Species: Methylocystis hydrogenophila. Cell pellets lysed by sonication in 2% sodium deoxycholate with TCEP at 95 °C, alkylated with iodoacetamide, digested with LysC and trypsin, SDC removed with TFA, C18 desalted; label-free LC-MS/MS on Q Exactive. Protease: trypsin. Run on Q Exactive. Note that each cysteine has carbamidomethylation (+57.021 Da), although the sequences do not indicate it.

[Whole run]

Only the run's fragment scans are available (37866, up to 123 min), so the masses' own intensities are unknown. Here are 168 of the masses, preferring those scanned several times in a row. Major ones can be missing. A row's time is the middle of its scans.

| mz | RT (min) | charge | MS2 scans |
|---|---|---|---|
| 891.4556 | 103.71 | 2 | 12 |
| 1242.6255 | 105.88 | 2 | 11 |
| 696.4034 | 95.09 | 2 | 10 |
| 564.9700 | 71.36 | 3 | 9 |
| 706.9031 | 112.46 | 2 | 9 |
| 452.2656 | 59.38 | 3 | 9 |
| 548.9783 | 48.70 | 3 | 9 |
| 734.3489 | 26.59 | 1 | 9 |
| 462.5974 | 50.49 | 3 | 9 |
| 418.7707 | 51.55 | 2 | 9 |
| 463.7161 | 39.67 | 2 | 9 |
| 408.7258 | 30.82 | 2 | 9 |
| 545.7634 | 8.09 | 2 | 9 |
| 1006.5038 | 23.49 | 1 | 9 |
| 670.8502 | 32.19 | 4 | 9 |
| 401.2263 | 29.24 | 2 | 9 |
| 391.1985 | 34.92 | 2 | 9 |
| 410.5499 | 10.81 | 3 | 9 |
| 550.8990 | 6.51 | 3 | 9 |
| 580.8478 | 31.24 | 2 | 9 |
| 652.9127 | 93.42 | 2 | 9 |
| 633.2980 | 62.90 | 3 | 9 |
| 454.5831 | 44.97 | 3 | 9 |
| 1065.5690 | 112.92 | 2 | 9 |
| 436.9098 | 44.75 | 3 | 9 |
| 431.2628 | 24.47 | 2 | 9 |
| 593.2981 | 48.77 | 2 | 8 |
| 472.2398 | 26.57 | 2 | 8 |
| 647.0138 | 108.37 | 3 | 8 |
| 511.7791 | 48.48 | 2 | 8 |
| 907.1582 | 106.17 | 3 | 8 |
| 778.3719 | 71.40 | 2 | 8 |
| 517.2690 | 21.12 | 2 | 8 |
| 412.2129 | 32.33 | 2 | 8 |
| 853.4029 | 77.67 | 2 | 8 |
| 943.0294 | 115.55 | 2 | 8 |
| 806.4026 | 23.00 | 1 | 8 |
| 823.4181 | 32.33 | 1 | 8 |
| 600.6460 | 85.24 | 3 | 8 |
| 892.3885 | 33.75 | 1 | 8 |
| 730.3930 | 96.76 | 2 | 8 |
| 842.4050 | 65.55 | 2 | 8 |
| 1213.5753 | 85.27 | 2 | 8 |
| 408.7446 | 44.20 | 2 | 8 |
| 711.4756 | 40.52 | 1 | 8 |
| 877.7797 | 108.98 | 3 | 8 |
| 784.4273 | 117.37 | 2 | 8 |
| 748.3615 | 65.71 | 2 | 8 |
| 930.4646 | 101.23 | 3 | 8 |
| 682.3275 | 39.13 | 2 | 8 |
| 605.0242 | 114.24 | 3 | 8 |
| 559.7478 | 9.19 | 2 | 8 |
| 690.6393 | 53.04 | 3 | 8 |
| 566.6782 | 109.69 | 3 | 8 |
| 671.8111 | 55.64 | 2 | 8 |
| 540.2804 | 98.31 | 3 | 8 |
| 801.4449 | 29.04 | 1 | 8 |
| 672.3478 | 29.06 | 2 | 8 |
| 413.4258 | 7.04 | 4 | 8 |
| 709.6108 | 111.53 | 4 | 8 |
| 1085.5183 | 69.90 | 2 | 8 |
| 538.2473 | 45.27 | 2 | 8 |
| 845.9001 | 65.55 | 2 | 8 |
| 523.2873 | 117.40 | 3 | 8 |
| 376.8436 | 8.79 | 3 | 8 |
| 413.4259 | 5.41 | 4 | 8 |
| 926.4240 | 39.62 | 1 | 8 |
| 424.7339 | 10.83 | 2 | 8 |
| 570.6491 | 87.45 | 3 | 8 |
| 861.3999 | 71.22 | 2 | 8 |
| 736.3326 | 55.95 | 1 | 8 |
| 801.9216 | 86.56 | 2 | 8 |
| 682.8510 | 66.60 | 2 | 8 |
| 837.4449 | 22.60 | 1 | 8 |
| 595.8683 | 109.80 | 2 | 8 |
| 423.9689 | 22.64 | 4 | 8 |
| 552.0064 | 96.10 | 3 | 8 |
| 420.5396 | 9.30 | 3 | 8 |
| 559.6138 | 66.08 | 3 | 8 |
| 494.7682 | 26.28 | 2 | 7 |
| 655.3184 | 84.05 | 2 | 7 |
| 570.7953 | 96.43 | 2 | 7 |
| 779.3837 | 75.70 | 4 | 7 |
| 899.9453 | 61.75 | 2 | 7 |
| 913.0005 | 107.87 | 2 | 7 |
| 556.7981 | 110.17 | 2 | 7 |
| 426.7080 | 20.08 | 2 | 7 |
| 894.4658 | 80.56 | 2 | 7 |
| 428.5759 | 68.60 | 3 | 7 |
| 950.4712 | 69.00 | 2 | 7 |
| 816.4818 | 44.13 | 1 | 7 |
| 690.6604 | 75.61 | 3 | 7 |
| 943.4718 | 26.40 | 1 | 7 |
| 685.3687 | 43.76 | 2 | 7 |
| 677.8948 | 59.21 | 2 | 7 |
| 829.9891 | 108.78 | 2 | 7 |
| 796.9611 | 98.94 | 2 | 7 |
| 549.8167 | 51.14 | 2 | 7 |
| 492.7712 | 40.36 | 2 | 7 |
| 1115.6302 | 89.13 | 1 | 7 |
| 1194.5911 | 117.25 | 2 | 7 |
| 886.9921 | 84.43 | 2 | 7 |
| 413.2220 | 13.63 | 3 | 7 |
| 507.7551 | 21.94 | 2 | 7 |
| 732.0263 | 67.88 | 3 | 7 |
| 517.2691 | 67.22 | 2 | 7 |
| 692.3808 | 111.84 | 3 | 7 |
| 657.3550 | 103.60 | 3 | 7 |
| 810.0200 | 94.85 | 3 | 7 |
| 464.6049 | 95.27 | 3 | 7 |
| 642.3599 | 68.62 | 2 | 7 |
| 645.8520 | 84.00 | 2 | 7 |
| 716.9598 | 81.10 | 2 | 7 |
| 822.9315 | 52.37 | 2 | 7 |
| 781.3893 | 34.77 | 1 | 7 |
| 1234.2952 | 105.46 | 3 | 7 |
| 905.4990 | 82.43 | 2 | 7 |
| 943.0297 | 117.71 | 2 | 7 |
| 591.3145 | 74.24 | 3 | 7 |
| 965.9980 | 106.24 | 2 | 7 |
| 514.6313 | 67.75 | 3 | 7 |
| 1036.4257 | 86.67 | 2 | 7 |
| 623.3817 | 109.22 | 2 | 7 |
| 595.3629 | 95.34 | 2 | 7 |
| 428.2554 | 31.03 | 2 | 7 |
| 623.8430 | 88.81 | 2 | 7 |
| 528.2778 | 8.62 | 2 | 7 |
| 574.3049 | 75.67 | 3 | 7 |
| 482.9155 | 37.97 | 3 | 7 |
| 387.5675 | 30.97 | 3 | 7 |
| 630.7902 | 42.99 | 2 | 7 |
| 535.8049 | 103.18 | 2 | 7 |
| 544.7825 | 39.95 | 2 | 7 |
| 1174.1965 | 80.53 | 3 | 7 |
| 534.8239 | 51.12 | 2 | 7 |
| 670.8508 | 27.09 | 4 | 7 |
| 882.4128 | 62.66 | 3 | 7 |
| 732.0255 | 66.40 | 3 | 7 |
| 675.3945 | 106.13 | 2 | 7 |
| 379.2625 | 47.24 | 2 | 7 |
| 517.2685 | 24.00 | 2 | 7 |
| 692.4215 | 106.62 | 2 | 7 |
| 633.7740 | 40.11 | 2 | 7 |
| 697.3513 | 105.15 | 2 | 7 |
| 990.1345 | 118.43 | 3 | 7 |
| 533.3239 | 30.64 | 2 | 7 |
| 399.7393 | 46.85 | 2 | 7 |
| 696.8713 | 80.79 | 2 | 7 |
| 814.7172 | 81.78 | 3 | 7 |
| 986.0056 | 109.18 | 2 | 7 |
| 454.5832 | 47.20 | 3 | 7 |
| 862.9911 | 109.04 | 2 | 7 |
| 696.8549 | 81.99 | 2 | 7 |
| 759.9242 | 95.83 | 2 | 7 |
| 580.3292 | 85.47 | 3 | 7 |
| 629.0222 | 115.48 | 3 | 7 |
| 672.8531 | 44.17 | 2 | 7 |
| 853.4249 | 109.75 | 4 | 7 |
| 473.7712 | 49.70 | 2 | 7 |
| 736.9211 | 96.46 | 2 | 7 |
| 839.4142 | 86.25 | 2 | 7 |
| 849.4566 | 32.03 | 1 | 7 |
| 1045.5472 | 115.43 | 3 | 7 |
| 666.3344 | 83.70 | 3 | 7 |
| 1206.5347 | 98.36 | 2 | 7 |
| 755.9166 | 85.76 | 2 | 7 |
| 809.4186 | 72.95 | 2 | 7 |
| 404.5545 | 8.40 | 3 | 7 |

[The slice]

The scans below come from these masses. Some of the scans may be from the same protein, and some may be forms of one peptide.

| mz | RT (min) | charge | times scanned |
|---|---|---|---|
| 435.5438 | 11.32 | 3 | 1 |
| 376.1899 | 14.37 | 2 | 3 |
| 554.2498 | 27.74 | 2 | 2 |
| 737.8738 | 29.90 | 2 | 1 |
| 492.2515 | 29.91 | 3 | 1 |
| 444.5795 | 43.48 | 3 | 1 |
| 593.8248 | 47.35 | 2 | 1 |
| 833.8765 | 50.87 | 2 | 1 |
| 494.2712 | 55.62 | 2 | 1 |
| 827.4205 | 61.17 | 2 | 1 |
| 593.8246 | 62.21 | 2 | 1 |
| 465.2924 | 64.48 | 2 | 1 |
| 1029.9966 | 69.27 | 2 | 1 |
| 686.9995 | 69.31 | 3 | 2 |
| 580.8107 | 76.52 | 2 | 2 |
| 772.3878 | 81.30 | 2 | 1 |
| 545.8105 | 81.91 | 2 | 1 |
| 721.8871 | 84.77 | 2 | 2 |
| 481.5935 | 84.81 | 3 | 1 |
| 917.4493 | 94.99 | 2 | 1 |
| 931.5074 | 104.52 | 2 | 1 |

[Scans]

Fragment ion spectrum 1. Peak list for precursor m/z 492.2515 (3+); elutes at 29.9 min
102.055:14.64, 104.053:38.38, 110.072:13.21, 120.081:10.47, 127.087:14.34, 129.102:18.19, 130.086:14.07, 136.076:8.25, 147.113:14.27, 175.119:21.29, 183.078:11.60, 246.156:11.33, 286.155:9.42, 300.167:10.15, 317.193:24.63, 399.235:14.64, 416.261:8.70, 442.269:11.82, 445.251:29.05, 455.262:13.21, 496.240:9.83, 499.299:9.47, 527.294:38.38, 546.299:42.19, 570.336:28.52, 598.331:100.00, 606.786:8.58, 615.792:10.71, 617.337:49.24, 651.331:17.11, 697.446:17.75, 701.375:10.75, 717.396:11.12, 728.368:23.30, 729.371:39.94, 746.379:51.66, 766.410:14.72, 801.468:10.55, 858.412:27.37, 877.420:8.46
Proposed peptide: RLEQAMEATQAAR (prob. 99%)
Protein: Uncharacterized protein (EHO51_01775, A0A3G8MCC2, Methylocystis rosea)
Assignments: y1 at 175.12 | y2 at 246.16 | y3 at 317.19 | y4 at 445.25 | y5 at 546.30 | y6 at 617.34 | y7 at 746.38 | y8 at 877.42 | b3 at 399.24 | b4 at 527.29 | b5 at 598.33 | b6 at 729.37 | b7 at 858.41 | y3-17 at 300.17 | y7-18 at 728.37 | b2-17(2+) at 127.09 | b11-17(2+) at 606.79 | a4 at 499.30 | a5 at 570.34 | a6 at 701.38 | E immonium at 102.06 | M immonium at 104.05

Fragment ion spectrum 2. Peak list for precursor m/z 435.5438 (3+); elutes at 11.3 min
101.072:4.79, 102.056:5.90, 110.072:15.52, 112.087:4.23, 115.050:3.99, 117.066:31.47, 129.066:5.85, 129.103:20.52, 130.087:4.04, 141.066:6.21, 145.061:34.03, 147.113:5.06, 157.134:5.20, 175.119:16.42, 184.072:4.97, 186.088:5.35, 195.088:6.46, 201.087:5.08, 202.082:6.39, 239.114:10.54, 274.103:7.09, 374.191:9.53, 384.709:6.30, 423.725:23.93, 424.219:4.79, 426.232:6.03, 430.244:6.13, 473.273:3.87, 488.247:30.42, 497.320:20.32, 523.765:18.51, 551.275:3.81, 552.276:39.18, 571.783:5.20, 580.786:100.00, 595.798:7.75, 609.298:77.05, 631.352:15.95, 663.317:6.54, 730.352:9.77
Proposed peptide: SGGGAEVTEEGRR (prob. 99%)
Protein: LysR family transcriptional regulator (F7D13_08300, A0ABX6EHW3, Methylocystis rosea)
Assignments: y1 at 175.12 | y6(2+) at 374.19 | y7(2+) at 423.73 | y8(2+) at 488.25 | y9(2+) at 523.77 | y10(2+) at 552.28 | y11(2+) at 580.79 | y12(2+) at 609.30 | b2 at 145.06 | b3 at 202.08 | y6-17 at 730.35 | y11-18(2+) at 571.78 | b3-18 at 184.07 | a2 at 117.07 | int. GA-28 at 101.07 | int. GG at 115.05 | int. GA at 129.07 | int. GGA at 186.09 | int. AE at 201.09 | E immonium at 102.06 | R-17 immonium at 112.09

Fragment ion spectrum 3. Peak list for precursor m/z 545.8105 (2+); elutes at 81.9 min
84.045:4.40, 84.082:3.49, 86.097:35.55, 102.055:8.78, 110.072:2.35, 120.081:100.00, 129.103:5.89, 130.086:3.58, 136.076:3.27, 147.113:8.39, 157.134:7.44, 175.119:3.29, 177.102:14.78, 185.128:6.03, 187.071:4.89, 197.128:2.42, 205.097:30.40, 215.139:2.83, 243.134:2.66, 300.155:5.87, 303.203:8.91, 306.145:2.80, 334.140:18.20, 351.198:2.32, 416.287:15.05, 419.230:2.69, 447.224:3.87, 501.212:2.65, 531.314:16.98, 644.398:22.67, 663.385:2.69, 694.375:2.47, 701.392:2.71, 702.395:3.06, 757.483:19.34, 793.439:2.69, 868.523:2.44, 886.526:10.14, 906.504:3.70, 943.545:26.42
Proposed peptide: FGELIDLGVK (prob. 99%)
Protein: Protein RecA (recA, A0A3G8M5B8, Methylocystis rosea)
Assignments: y1 at 147.11 | y3 at 303.20 | y4 at 416.29 | y5 at 531.31 | y6 at 644.40 | y7 at 757.48 | y8 at 886.53 | y9 at 943.55 | b2 at 205.10 | b3 at 334.14 | b4 at 447.22 | y1-18 at 129.10 | y1-17 at 130.09 | a2 at 177.10 | a3 at 306.15 | a4 at 419.23 | int. GE at 187.07 | int. EL-28 at 215.14 | int. EL at 243.13 | int. GEL at 300.16 | E-18 immonium at 84.05 | K-17 immonium at 84.08 | L/I immonium at 86.10 | E immonium at 102.06 | F immonium at 120.08

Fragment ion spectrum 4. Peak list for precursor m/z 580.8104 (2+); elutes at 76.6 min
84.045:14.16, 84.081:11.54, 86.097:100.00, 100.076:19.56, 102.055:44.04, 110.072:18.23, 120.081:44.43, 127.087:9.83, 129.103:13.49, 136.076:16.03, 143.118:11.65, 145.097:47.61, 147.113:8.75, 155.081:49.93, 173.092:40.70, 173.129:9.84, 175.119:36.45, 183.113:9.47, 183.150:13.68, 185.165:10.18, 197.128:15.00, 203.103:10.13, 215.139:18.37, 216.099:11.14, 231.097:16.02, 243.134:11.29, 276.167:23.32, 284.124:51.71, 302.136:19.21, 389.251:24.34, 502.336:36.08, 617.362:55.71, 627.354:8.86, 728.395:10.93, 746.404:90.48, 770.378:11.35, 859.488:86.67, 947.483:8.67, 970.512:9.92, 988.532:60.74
Proposed peptide: ATELEDLLTR (prob. 99%)
Protein: Uncharacterized protein (EHO51_01775, A0A3G8MCC2, Methylocystis rosea)
Assignments: y1 at 175.12 | y2 at 276.17 | y3 at 389.25 | y4 at 502.34 | y5 at 617.36 | y6 at 746.40 | y7 at 859.49 | y8 at 988.53 | b2 at 173.09 | b3 at 302.14 | y6-18 at 728.40 | b2-18 at 155.08 | b3-18 at 284.12 | a2 at 145.10 | int. LT-18 at 197.13 | int. TE-28 at 203.10 | int. LT at 215.14 | int. TE at 231.10 | int. EL at 243.13 | E-18 immonium at 84.05 | L/I immonium at 86.10 | E immonium at 102.06

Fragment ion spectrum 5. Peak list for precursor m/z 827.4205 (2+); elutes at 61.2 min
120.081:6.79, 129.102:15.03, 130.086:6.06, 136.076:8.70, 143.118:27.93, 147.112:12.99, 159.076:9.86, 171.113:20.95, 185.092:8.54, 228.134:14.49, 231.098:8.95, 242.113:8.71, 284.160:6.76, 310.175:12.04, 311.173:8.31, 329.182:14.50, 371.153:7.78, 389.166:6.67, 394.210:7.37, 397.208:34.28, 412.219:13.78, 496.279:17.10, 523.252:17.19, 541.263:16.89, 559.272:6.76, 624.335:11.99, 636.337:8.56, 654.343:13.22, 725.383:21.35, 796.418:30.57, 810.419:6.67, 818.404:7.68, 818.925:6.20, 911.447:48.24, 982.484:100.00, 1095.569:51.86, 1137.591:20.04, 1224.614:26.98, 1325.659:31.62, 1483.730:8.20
Proposed peptide: GLGMAEIADATQVSYK (prob. 90%)
Protein: DNA-binding response regulator (EHO51_09005, A0A3G8M4K9, Methylocystis rosea)
Assignments: y1 at 147.11 | y2 at 310.18 | y3 at 397.21 | y4 at 496.28 | y5 at 624.34 | y6 at 725.38 | y7 at 796.42 | y8 at 911.45 | y9 at 982.48 | y10 at 1095.57 | y11 at 1224.61 | b2 at 171.11 | b3 at 228.13 | y1-18 at 129.10 | y1-17 at 130.09 | a2 at 143.12 | parent-18(2+) at 818.40 | int. TQV-18 at 311.17 | int. TQV at 329.18 | Y immonium at 136.08

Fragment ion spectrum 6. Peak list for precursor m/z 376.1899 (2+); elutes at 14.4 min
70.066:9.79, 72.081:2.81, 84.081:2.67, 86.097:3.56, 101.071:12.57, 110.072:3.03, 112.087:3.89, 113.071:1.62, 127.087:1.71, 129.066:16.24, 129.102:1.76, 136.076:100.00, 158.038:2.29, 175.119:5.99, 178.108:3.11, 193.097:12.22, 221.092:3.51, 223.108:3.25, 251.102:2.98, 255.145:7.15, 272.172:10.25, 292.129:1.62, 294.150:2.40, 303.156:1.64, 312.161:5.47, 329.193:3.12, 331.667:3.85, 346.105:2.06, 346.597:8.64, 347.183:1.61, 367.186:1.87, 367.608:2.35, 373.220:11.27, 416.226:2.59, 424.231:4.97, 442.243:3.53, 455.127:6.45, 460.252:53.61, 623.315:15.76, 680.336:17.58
Proposed peptide: AGYSTPR (prob. 99%)
Protein: L,D-transpeptidase (F7D13_09085, A0ABX6EHB9, Methylocystis rosea)
Assignments: y1 at 175.12 | y2 at 272.17 | y3 at 373.22 | y4 at 460.25 | y5 at 623.32 | y5(2+) at 312.16 | y6 at 680.34 | b2 at 129.07 | b3 at 292.13 | y2-17 at 255.15 | y4-18 at 442.24 | y5-18(2+) at 303.16 | y6-18(2+) at 331.67 | a2 at 101.07 | parent-18(2+) at 367.19 | int. GY-28 at 193.10 | int. GY at 221.09 | int. YS-28 at 223.11 | int. YS at 251.10 | P immonium at 70.07 | R-17 immonium at 112.09 | Y immonium at 136.08

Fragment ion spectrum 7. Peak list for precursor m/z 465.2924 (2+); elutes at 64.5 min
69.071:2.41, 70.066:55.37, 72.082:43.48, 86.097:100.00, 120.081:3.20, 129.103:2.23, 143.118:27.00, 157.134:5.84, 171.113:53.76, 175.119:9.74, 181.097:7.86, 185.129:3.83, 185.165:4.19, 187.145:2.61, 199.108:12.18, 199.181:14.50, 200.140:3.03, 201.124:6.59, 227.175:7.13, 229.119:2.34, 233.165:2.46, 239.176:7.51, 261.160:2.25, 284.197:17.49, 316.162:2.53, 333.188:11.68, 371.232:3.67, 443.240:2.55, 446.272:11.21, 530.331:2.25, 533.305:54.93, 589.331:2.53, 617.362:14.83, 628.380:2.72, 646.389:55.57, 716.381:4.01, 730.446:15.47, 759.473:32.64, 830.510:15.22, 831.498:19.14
Proposed peptide: VAILSLGTR (prob. 75%); VALLSLGTR (prob. 20%)
Protein: 1-deoxy-D-xylulose-5-phosphate synthase (dxs, A0ABX6EKD8, Methylocystis rosea)
Assignments, taking the likeliest candidate: y1 at 175.12 | y3 at 333.19 | y4 at 446.27 | y5 at 533.31 | y6 at 646.39 | y7 at 759.47 | y8 at 830.51 | b2 at 171.11 | b3 at 284.20 | y3-17 at 316.16 | y6-18 at 628.38 | y7-18(2+) at 371.23 | a2 at 143.12 | int. AI-28 at 157.13 | int. AI at 185.13 | int. IL-28 at 199.18 | int. LS at 201.12 | int. IL at 227.18 | V immonium at 72.08 | L/I immonium at 86.10

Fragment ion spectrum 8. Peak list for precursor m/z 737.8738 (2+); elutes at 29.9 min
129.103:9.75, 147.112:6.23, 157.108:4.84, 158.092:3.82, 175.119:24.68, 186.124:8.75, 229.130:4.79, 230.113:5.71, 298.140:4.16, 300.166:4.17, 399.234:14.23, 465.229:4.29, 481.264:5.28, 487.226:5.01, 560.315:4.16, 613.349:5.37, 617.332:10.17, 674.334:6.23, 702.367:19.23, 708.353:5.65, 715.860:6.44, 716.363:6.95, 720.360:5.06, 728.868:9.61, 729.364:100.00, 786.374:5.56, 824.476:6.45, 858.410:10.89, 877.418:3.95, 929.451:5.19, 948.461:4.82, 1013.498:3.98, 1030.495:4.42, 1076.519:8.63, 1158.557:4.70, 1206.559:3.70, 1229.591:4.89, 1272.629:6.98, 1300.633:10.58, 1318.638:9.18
Same neutral mass as scan 1, at another charge and at about the same time. Recurring here: that scan's b3, b6, b7, y1, y6 and y8.
Proposed peptide: RLEQAMEATQAAR (prob. 99%)
Protein: Uncharacterized protein (EHO51_01775, A0A3G8MCC2, Methylocystis rosea)
Assignments: y1 at 175.12 | y6 at 617.33 | y8 at 877.42 | y9 at 948.46 | y10 at 1076.52 | y12 at 1318.64 | b3 at 399.23 | b6 at 729.36 | b7 at 858.41 | b8 at 929.45 | b8(2+) at 465.23 | b9 at 1030.50 | b10 at 1158.56 | b11 at 1229.59 | b12 at 1300.63 | y1-18 at 157.11 | y1-17 at 158.09 | y2-17 at 229.13 | y3-17 at 300.17 | a12 at 1272.63 | parent-18(2+) at 728.87 | int. TQ at 230.11

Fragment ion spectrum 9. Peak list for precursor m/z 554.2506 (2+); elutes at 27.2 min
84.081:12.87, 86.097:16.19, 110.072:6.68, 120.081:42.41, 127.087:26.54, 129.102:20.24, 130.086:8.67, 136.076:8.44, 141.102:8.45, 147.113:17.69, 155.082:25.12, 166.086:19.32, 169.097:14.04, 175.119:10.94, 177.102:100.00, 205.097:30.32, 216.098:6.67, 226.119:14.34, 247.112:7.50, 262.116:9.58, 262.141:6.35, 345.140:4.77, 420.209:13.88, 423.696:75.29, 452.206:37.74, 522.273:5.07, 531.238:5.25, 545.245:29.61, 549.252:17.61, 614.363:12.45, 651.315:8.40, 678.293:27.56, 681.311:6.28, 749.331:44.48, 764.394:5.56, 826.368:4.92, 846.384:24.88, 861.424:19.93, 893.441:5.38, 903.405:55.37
Proposed peptide: GFGPAEESADK (prob. 99%)
Protein: 1-deoxy-D-xylulose-5-phosphate synthase (dxs, A0ABX6EKD8, Methylocystis rosea)
Assignments: y1 at 147.11 | y2 at 262.14 | y4 at 420.21 | y5 at 549.25 | y6 at 678.29 | y7 at 749.33 | y8 at 846.38 | y8(2+) at 423.70 | y9 at 903.41 | y9(2+) at 452.21 | b2 at 205.10 | b3 at 262.12 | y1-18 at 129.10 | y1-17 at 130.09 | y5-18 at 531.24 | a2 at 177.10 | parent-18(2+) at 545.25 | int. GP-28 at 127.09 | int. PA-28 at 141.10 | int. GP at 155.08 | int. PA at 169.10 | int. GPA at 226.12 | K-17 immonium at 84.08 | F immonium at 120.08
Looks chimeric with: TNELSQASMK, charge 2, m/z 554.77; its peaks: b2 at 216.10 | b3 at 345.14 | y6 at 651.32 | y7 at 764.39 | y8 at 893.44

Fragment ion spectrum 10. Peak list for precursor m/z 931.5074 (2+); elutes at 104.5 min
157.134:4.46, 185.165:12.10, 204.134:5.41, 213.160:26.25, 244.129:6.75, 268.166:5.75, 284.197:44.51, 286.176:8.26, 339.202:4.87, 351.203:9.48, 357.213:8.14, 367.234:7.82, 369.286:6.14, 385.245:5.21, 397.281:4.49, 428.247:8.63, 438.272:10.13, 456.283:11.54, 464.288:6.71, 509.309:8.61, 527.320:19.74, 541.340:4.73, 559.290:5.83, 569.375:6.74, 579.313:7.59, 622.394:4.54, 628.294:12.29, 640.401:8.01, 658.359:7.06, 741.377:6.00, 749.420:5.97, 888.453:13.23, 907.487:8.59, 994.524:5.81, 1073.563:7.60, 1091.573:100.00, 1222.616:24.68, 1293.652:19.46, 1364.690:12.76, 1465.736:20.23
Proposed peptide: IVAITAAMPSGTGLDIFGK (prob. 99%)
Protein: 1-deoxy-D-xylulose-5-phosphate synthase (dxs, A0ABX6EKD8, Methylocystis rosea)
Assignments: y2 at 204.13 | y3 at 351.20 | y4 at 464.29 | y5 at 579.31 | y7 at 749.42 | y9 at 907.49 | y10 at 994.52 | y11 at 1091.57 | y12 at 1222.62 | y13 at 1293.65 | y14 at 1364.69 | y15 at 1465.74 | b2 at 213.16 | b3 at 284.20 | b4 at 397.28 | b7 at 640.40 | y11-18 at 1073.56 | b7-18 at 622.39 | a2 at 185.17 | a4 at 369.29 | int. TAA at 244.13 | int. AIT-18 at 268.17 | int. AIT at 286.18 | int. AITA at 357.21 | int. VAIT at 385.25

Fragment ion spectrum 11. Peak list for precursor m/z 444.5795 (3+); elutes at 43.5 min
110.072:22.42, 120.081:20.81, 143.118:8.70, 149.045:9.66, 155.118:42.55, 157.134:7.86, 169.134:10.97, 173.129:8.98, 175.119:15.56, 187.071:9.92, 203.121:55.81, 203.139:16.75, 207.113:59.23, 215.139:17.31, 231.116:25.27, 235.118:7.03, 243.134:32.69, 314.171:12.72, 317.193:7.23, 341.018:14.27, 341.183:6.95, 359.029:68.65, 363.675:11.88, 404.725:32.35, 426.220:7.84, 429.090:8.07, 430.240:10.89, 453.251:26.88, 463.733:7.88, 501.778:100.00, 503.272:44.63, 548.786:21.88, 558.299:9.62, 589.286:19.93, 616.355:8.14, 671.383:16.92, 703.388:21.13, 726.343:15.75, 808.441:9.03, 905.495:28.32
Proposed peptide: VMVPPHIQPGTR (prob. 99%)
Protein: Elongation factor P (efp, A0ABX6EFW0, Methylocystis rosea)
Assignments: y1 at 175.12 | y4 at 430.24 | y5 at 558.30 | y6 at 671.38 | y7 at 808.44 | y7(2+) at 404.73 | y8 at 905.50 | y8(2+) at 453.25 | y9(2+) at 501.78 | b2 at 231.12 | y4-17(2+) at 207.11 | a2 at 203.12 | int. PH at 235.12 | H immonium at 110.07

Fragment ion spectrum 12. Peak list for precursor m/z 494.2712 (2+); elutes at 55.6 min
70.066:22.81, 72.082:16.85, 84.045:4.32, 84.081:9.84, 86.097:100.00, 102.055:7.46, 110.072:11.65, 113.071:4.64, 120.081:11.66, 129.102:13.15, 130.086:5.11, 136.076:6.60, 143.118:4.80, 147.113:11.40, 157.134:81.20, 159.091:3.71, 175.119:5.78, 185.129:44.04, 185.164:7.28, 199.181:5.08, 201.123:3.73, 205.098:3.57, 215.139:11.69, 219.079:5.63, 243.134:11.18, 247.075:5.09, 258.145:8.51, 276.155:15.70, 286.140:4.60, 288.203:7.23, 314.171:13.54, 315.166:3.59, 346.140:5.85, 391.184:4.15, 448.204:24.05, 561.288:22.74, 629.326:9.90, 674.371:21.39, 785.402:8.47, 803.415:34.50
Proposed peptide: ALELLGDEK (prob. 99%)
Protein: 1-deoxy-D-xylulose-5-phosphate synthase (dxs, A0ABX6EKD8, Methylocystis rosea)
Assignments: y1 at 147.11 | y2 at 276.16 | y3 at 391.18 | y4 at 448.20 | y5 at 561.29 | y6 at 674.37 | y7 at 803.42 | b2 at 185.13 | b3 at 314.17 | y1-18 at 129.10 | y1-17 at 130.09 | y2-18 at 258.15 | y7-18 at 785.40 | a2 at 157.13 | int. LE-28 at 215.14 | int. LE at 243.13 | int. LGD at 286.14 | E-18 immonium at 84.05 | K-17 immonium at 84.08 | L/I immonium at 86.10 | E immonium at 102.06

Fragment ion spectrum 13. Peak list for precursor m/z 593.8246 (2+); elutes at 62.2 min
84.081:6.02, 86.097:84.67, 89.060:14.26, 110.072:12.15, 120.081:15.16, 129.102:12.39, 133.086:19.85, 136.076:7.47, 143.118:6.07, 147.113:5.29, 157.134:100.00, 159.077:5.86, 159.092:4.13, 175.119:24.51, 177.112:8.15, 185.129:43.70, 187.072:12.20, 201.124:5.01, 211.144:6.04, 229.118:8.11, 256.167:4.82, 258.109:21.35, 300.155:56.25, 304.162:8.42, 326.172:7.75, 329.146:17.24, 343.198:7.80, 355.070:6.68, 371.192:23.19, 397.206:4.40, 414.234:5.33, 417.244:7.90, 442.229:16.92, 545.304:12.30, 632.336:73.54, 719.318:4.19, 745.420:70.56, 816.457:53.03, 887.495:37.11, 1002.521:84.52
Proposed peptide: ALDAALSQIER (prob. 99%)
Protein: Protein RecA (recA, A0A3G8M5B8, Methylocystis rosea)
Assignments: y1 at 175.12 | y2 at 304.16 | y3 at 417.24 | y4 at 545.30 | y5 at 632.34 | y6 at 745.42 | y7 at 816.46 | y8 at 887.50 | y9 at 1002.52 | b2 at 185.13 | b3 at 300.16 | b4 at 371.19 | b5 at 442.23 | a2 at 157.13 | a4 at 343.20 | a5 at 414.23 | int. DA-28 at 159.08 | int. DA at 187.07 | int. LS at 201.12 | int. LD at 229.12 | int. AAL at 256.17 | int. DAA at 258.11 | L/I immonium at 86.10

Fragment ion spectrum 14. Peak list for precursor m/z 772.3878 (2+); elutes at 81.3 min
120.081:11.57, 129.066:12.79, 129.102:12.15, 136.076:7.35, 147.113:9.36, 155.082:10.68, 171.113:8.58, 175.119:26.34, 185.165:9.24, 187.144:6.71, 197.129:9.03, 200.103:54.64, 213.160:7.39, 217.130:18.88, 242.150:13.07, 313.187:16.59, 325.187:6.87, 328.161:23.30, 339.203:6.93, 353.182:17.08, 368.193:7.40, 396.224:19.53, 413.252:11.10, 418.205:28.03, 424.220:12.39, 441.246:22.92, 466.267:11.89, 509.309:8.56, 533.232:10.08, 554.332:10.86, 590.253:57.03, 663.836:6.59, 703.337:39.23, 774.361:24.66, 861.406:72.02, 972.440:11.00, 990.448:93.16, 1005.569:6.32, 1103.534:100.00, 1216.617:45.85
Proposed peptide: GAAQLLESALGDQDR (prob. 99%)
Protein: histidine kinase (F7D13_00680, A0ABX6EFL6, Methylocystis rosea)
Assignments: y1 at 175.12 | y3 at 418.21 | y4 at 533.23 | y5 at 590.25 | y6 at 703.34 | y8 at 861.41 | y9 at 990.45 | y10 at 1103.53 | y11 at 1216.62 | b2 at 129.07 | b3 at 200.10 | b4 at 328.16 | b5 at 441.25 | b6 at 554.33 | y9-18 at 972.44 | y12-18(2+) at 663.84 | b5-17 at 424.22 | a5 at 413.25 | int. LG at 171.11 | int. QL at 242.15 | int. AQL at 313.19

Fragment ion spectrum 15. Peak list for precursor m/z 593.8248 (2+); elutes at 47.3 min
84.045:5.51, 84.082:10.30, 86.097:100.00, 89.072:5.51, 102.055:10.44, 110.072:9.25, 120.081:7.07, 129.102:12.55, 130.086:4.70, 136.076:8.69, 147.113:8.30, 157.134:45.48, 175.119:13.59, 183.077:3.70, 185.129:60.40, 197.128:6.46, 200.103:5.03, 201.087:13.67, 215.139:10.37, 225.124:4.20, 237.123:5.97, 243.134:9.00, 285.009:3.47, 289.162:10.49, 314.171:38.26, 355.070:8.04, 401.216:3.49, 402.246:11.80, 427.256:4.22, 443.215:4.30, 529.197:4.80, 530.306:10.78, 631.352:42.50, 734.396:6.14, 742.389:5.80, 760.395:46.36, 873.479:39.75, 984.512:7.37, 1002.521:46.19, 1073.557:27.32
Proposed peptide: unknown

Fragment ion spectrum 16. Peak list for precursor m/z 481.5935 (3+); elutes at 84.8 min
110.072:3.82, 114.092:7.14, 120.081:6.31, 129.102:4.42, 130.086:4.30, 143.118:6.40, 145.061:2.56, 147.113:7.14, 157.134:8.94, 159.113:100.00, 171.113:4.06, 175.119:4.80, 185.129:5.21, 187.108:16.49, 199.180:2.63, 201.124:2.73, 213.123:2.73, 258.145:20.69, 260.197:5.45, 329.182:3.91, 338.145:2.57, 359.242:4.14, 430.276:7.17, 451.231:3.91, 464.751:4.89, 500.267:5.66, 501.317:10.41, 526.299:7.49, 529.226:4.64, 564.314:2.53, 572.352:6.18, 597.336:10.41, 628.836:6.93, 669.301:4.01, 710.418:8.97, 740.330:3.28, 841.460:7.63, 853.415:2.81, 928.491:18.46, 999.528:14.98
Proposed peptide: SVSGLASMLAHEIK (prob. 99%)
Protein: histidine kinase (F7D13_00680, A0ABX6EFL6, Methylocystis rosea)
Assignments: y1 at 147.11 | y2 at 260.20 | y4 at 526.30 | y5 at 597.34 | y6 at 710.42 | y7 at 841.46 | y8 at 928.49 | y8(2+) at 464.75 | y9 at 999.53 | y9(2+) at 500.27 | y12(2+) at 628.84 | b2 at 187.11 | y1-18 at 129.10 | y1-17 at 130.09 | a2 at 159.11 | int. GL-28 at 143.12 | int. SG at 145.06 | int. LA-28 at 157.13 | int. GL at 171.11 | int. LA at 185.13 | int. SGL at 258.15 | int. SGLA at 329.18 | int. AHE at 338.15 | int. LAHE at 451.23 | H immonium at 110.07

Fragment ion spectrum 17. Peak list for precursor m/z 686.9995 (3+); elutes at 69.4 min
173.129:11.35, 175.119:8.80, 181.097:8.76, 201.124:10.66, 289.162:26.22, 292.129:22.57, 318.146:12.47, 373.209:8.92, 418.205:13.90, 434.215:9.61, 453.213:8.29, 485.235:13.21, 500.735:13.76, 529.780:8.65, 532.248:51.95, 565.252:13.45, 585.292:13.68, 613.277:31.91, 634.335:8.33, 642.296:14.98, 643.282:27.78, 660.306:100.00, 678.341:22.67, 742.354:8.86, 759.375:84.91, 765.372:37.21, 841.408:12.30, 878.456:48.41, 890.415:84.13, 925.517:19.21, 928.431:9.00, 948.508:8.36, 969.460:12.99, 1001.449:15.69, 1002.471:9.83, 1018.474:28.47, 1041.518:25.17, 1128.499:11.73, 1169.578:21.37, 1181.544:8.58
Proposed peptide: LSPGHAAMLYQMVQNEGGR (prob. 99%)
Protein: L,D-transpeptidase (F7D13_09085, A0ABX6EHB9, Methylocystis rosea)
Assignments: y1 at 175.12 | y3 at 289.16 | y4 at 418.21 | y5 at 532.25 | y6 at 660.31 | y7 at 759.38 | y8 at 890.42 | y9 at 1018.47 | y10 at 1181.54 | b2 at 201.12 | b7 at 634.34 | b8 at 765.37 | b9 at 878.46 | b10 at 1041.52 | b11 at 1169.58 | b11(2+) at 585.29 | y6-18 at 642.30 | y6-17 at 643.28 | y7-17 at 742.35 | y9-17 at 1001.45 | y9-18(2+) at 500.74 | a2 at 173.13 | int. YQ at 292.13 | int. PGHAA at 434.22 | int. PGHAAM at 565.25

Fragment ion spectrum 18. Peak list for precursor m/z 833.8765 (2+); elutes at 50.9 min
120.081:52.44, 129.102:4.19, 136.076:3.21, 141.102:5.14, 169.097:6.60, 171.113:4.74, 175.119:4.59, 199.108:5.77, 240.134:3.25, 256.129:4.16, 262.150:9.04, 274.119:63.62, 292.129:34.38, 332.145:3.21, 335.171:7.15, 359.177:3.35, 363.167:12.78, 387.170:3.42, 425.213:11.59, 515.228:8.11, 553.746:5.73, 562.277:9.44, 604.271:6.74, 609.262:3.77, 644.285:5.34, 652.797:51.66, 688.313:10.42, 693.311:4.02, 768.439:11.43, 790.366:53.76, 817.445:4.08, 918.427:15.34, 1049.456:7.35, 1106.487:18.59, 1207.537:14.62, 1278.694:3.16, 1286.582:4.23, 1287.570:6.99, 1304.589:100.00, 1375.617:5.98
Proposed peptide: GSFAPTGMQPMHYSR (prob. 99%)
Protein: L,D-transpeptidase (F7D13_09085, A0ABX6EHB9, Methylocystis rosea)
Assignments: y1 at 175.12 | y2 at 262.15 | y3 at 425.21 | y4 at 562.28 | y5 at 693.31 | y6 at 790.37 | y7 at 918.43 | y8 at 1049.46 | y9 at 1106.49 | y9(2+) at 553.75 | y10 at 1207.54 | y10(2+) at 604.27 | y11 at 1304.59 | y11(2+) at 652.80 | y12 at 1375.62 | y12(2+) at 688.31 | b3 at 292.13 | b4 at 363.17 | y11-18 at 1286.58 | y11-17 at 1287.57 | y11-17(2+) at 644.29 | b3-18 at 274.12 | a4 at 335.17 | int. AP-28 at 141.10 | int. AP at 169.10 | int. PT-28 at 171.11 | int. PT at 199.11 | int. PTG at 256.13 | int. PTGM at 387.17 | int. PTGMQ at 515.23 | F immonium at 120.08 | Y immonium at 136.08

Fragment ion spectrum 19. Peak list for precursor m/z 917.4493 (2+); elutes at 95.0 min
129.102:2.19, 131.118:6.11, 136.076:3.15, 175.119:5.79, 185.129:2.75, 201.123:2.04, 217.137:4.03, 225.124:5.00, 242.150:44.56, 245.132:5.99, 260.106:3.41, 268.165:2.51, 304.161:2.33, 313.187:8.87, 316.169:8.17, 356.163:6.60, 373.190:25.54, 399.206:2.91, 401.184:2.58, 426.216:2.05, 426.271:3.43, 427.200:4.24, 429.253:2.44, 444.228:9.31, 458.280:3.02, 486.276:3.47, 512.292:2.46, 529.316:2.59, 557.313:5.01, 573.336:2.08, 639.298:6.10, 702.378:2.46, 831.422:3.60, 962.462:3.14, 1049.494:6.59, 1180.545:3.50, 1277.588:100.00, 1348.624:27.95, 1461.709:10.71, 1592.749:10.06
Proposed peptide: LQMLAPMSMEEVVAER (prob. 99%)
Protein: Uncharacterized protein (EHO51_01775, A0A3G8MCC2, Methylocystis rosea)
Assignments: y1 at 175.12 | y2 at 304.16 | y5 at 573.34 | y6 at 702.38 | y7 at 831.42 | y8 at 962.46 | y9 at 1049.49 | y10 at 1180.55 | y11 at 1277.59 | y11(2+) at 639.30 | y12 at 1348.62 | y13 at 1461.71 | y14 at 1592.75 | b2 at 242.15 | b3 at 373.19 | b4 at 486.28 | b5 at 557.31 | b2-17 at 225.12 | b3-17 at 356.16 | a4 at 458.28 | a5 at 529.32 | int. LA at 185.13 | int. ML-28 at 217.14 | int. ML at 245.13 | int. QM at 260.11 | int. MLA at 316.17 | int. QMLA at 444.23

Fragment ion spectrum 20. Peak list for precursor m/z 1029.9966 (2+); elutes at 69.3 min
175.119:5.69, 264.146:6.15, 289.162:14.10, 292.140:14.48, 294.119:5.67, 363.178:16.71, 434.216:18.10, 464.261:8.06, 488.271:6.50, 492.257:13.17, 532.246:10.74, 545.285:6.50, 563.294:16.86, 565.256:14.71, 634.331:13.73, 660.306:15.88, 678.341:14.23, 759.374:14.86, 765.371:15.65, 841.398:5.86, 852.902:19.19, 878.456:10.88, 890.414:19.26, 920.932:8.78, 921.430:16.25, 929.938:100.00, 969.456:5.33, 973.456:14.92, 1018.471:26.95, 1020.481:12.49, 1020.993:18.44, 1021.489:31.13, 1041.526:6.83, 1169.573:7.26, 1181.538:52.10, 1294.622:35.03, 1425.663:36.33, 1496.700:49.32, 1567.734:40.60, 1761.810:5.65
The same neutral mass as scan 17, at another charge and at about the same time. Shared peaks include scan 17's y1, y3, y5, y6, y7, y8, y9 and y10.
Proposed peptide: LSPGHAAMLYQMVQNEGGR (prob. 99%)
Protein: L,D-transpeptidase (F7D13_09085, A0ABX6EHB9, Methylocystis rosea)
Assignments: y1 at 175.12 | y3 at 289.16 | y5 at 532.25 | y6 at 660.31 | y7 at 759.37 | y8 at 890.41 | y9 at 1018.47 | y10 at 1181.54 | y11 at 1294.62 | y12 at 1425.66 | y13 at 1496.70 | y14 at 1567.73 | y15(2+) at 852.90 | y16 at 1761.81 | y17(2+) at 929.94 | y18(2+) at 973.46 | b5 at 492.26 | b6 at 563.29 | b7 at 634.33 | b8 at 765.37 | b9 at 878.46 | b10 at 1041.53 | b11 at 1169.57 | y17-18(2+) at 920.93 | y17-17(2+) at 921.43 | b6-18 at 545.29 | a5 at 464.26 | parent-18(2+) at 1020.99 | parent-17(2+) at 1021.49 | int. PGH at 292.14 | int. PGHA at 363.18 | int. PGHAA at 434.22 | int. PGHAAM at 565.26

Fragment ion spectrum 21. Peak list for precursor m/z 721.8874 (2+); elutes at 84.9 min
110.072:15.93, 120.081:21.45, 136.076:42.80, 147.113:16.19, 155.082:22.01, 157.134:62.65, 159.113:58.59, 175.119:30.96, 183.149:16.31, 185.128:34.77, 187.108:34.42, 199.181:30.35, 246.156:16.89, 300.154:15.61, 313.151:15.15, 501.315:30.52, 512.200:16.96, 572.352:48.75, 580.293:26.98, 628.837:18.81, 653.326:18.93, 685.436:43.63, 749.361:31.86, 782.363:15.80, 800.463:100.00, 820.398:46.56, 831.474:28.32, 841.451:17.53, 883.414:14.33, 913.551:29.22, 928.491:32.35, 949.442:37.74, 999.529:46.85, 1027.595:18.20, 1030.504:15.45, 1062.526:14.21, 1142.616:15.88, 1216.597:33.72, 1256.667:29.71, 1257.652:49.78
Same neutral mass as scan 16, at another charge and at about the same time. Recurring here: scan 16's b2, y1, y8, y9 and y12(2+).
Proposed peptide: SVSGLASMLAHEIK (prob. 90%)
Protein: histidine kinase (F7D13_00680, A0ABX6EFL6, Methylocystis rosea)
Assignments: y1 at 147.11 | y8 at 928.49 | y9 at 999.53 | y12 at 1256.67 | y12(2+) at 628.84 | b2 at 187.11 | b4-18 at 313.15 | a2 at 159.11 | H immonium at 110.07

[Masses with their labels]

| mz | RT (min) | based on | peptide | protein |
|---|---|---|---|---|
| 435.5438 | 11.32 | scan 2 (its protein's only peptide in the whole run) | SGGGAEVTEEGRR | LysR family transcriptional regulator (A0ABX6EHW3) (rests on one peptide) |
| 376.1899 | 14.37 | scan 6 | AGYSTPR | L,D-transpeptidase (A0ABX6EHB9) |
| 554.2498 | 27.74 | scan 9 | GFGPAEESADK | dxs |
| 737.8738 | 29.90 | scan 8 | RLEQAMEATQAAR | Uncharacterized protein (A0A3G8MCC2) |
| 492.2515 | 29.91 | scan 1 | RLEQAMEATQAAR | Uncharacterized protein (A0A3G8MCC2) |
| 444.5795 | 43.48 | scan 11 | VMVPPHIQPGTR | efp |
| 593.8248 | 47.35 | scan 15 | unknown | - |
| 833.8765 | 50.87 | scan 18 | GSFAPTGMQPMHYSR | L,D-transpeptidase (A0ABX6EHB9) |
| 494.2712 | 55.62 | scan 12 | ALELLGDEK | dxs |
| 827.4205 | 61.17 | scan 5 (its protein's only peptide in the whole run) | GLGMAEIADATQVSYK | DNA-binding response regulator (A0A3G8M4K9) (rests on one peptide) |
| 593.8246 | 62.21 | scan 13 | ALDAALSQIER | recA |
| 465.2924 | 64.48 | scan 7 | VAILSLGTR (I or L uncertain) | dxs |
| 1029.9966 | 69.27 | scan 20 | LSPGHAAMLYQMVQNEGGR | L,D-transpeptidase (A0ABX6EHB9) |
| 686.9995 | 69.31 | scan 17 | LSPGHAAMLYQMVQNEGGR | L,D-transpeptidase (A0ABX6EHB9) |
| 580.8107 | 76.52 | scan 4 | ATELEDLLTR | Uncharacterized protein (A0A3G8MCC2) |
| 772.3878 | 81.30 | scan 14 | GAAQLLESALGDQDR | histidine kinase (A0ABX6EFL6) |
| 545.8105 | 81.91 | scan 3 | FGELIDLGVK | recA |
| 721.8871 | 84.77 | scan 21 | SVSGLASMLAHEIK | histidine kinase (A0ABX6EFL6) |
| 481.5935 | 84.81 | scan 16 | SVSGLASMLAHEIK | histidine kinase (A0ABX6EFL6) |
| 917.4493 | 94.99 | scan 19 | LQMLAPMSMEEVVAER | Uncharacterized protein (A0A3G8MCC2) |
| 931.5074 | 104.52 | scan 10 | IVAITAAMPSGTGLDIFGK | dxs |

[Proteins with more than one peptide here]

- Scans 1, 4, 8 and 19: 3 peptides of Uncharacterized protein (EHO51_01775, A0A3G8MCC2, Methylocystis rosea). These scans cover residues 33-48, 61-73 and 203-212 of its 342 residues.
- Scans 3 and 13: 2 peptides of Protein RecA (recA, A0A3G8M5B8, Methylocystis rosea). These scans cover residues 19-29 and 282-291 of its 357 residues.
- Scans 6, 17, 18 and 20: 3 peptides of L,D-transpeptidase (F7D13_09085, A0ABX6EHB9, Methylocystis rosea). These scans cover residues 53-74 and 113-131 of its 183 residues.
- Scans 7, 9, 10 and 12: 4 peptides of 1-deoxy-D-xylulose-5-phosphate synthase (dxs, A0ABX6EKD8, Methylocystis rosea). These scans cover residues 287-297, 339-357, 507-515 and 626-634 of its 642 residues.
- Scans 14, 16 and 21: 2 peptides of histidine kinase (F7D13_00680, A0ABX6EFL6, Methylocystis rosea). These scans cover residues 152-165 and 173-187 of its 390 residues.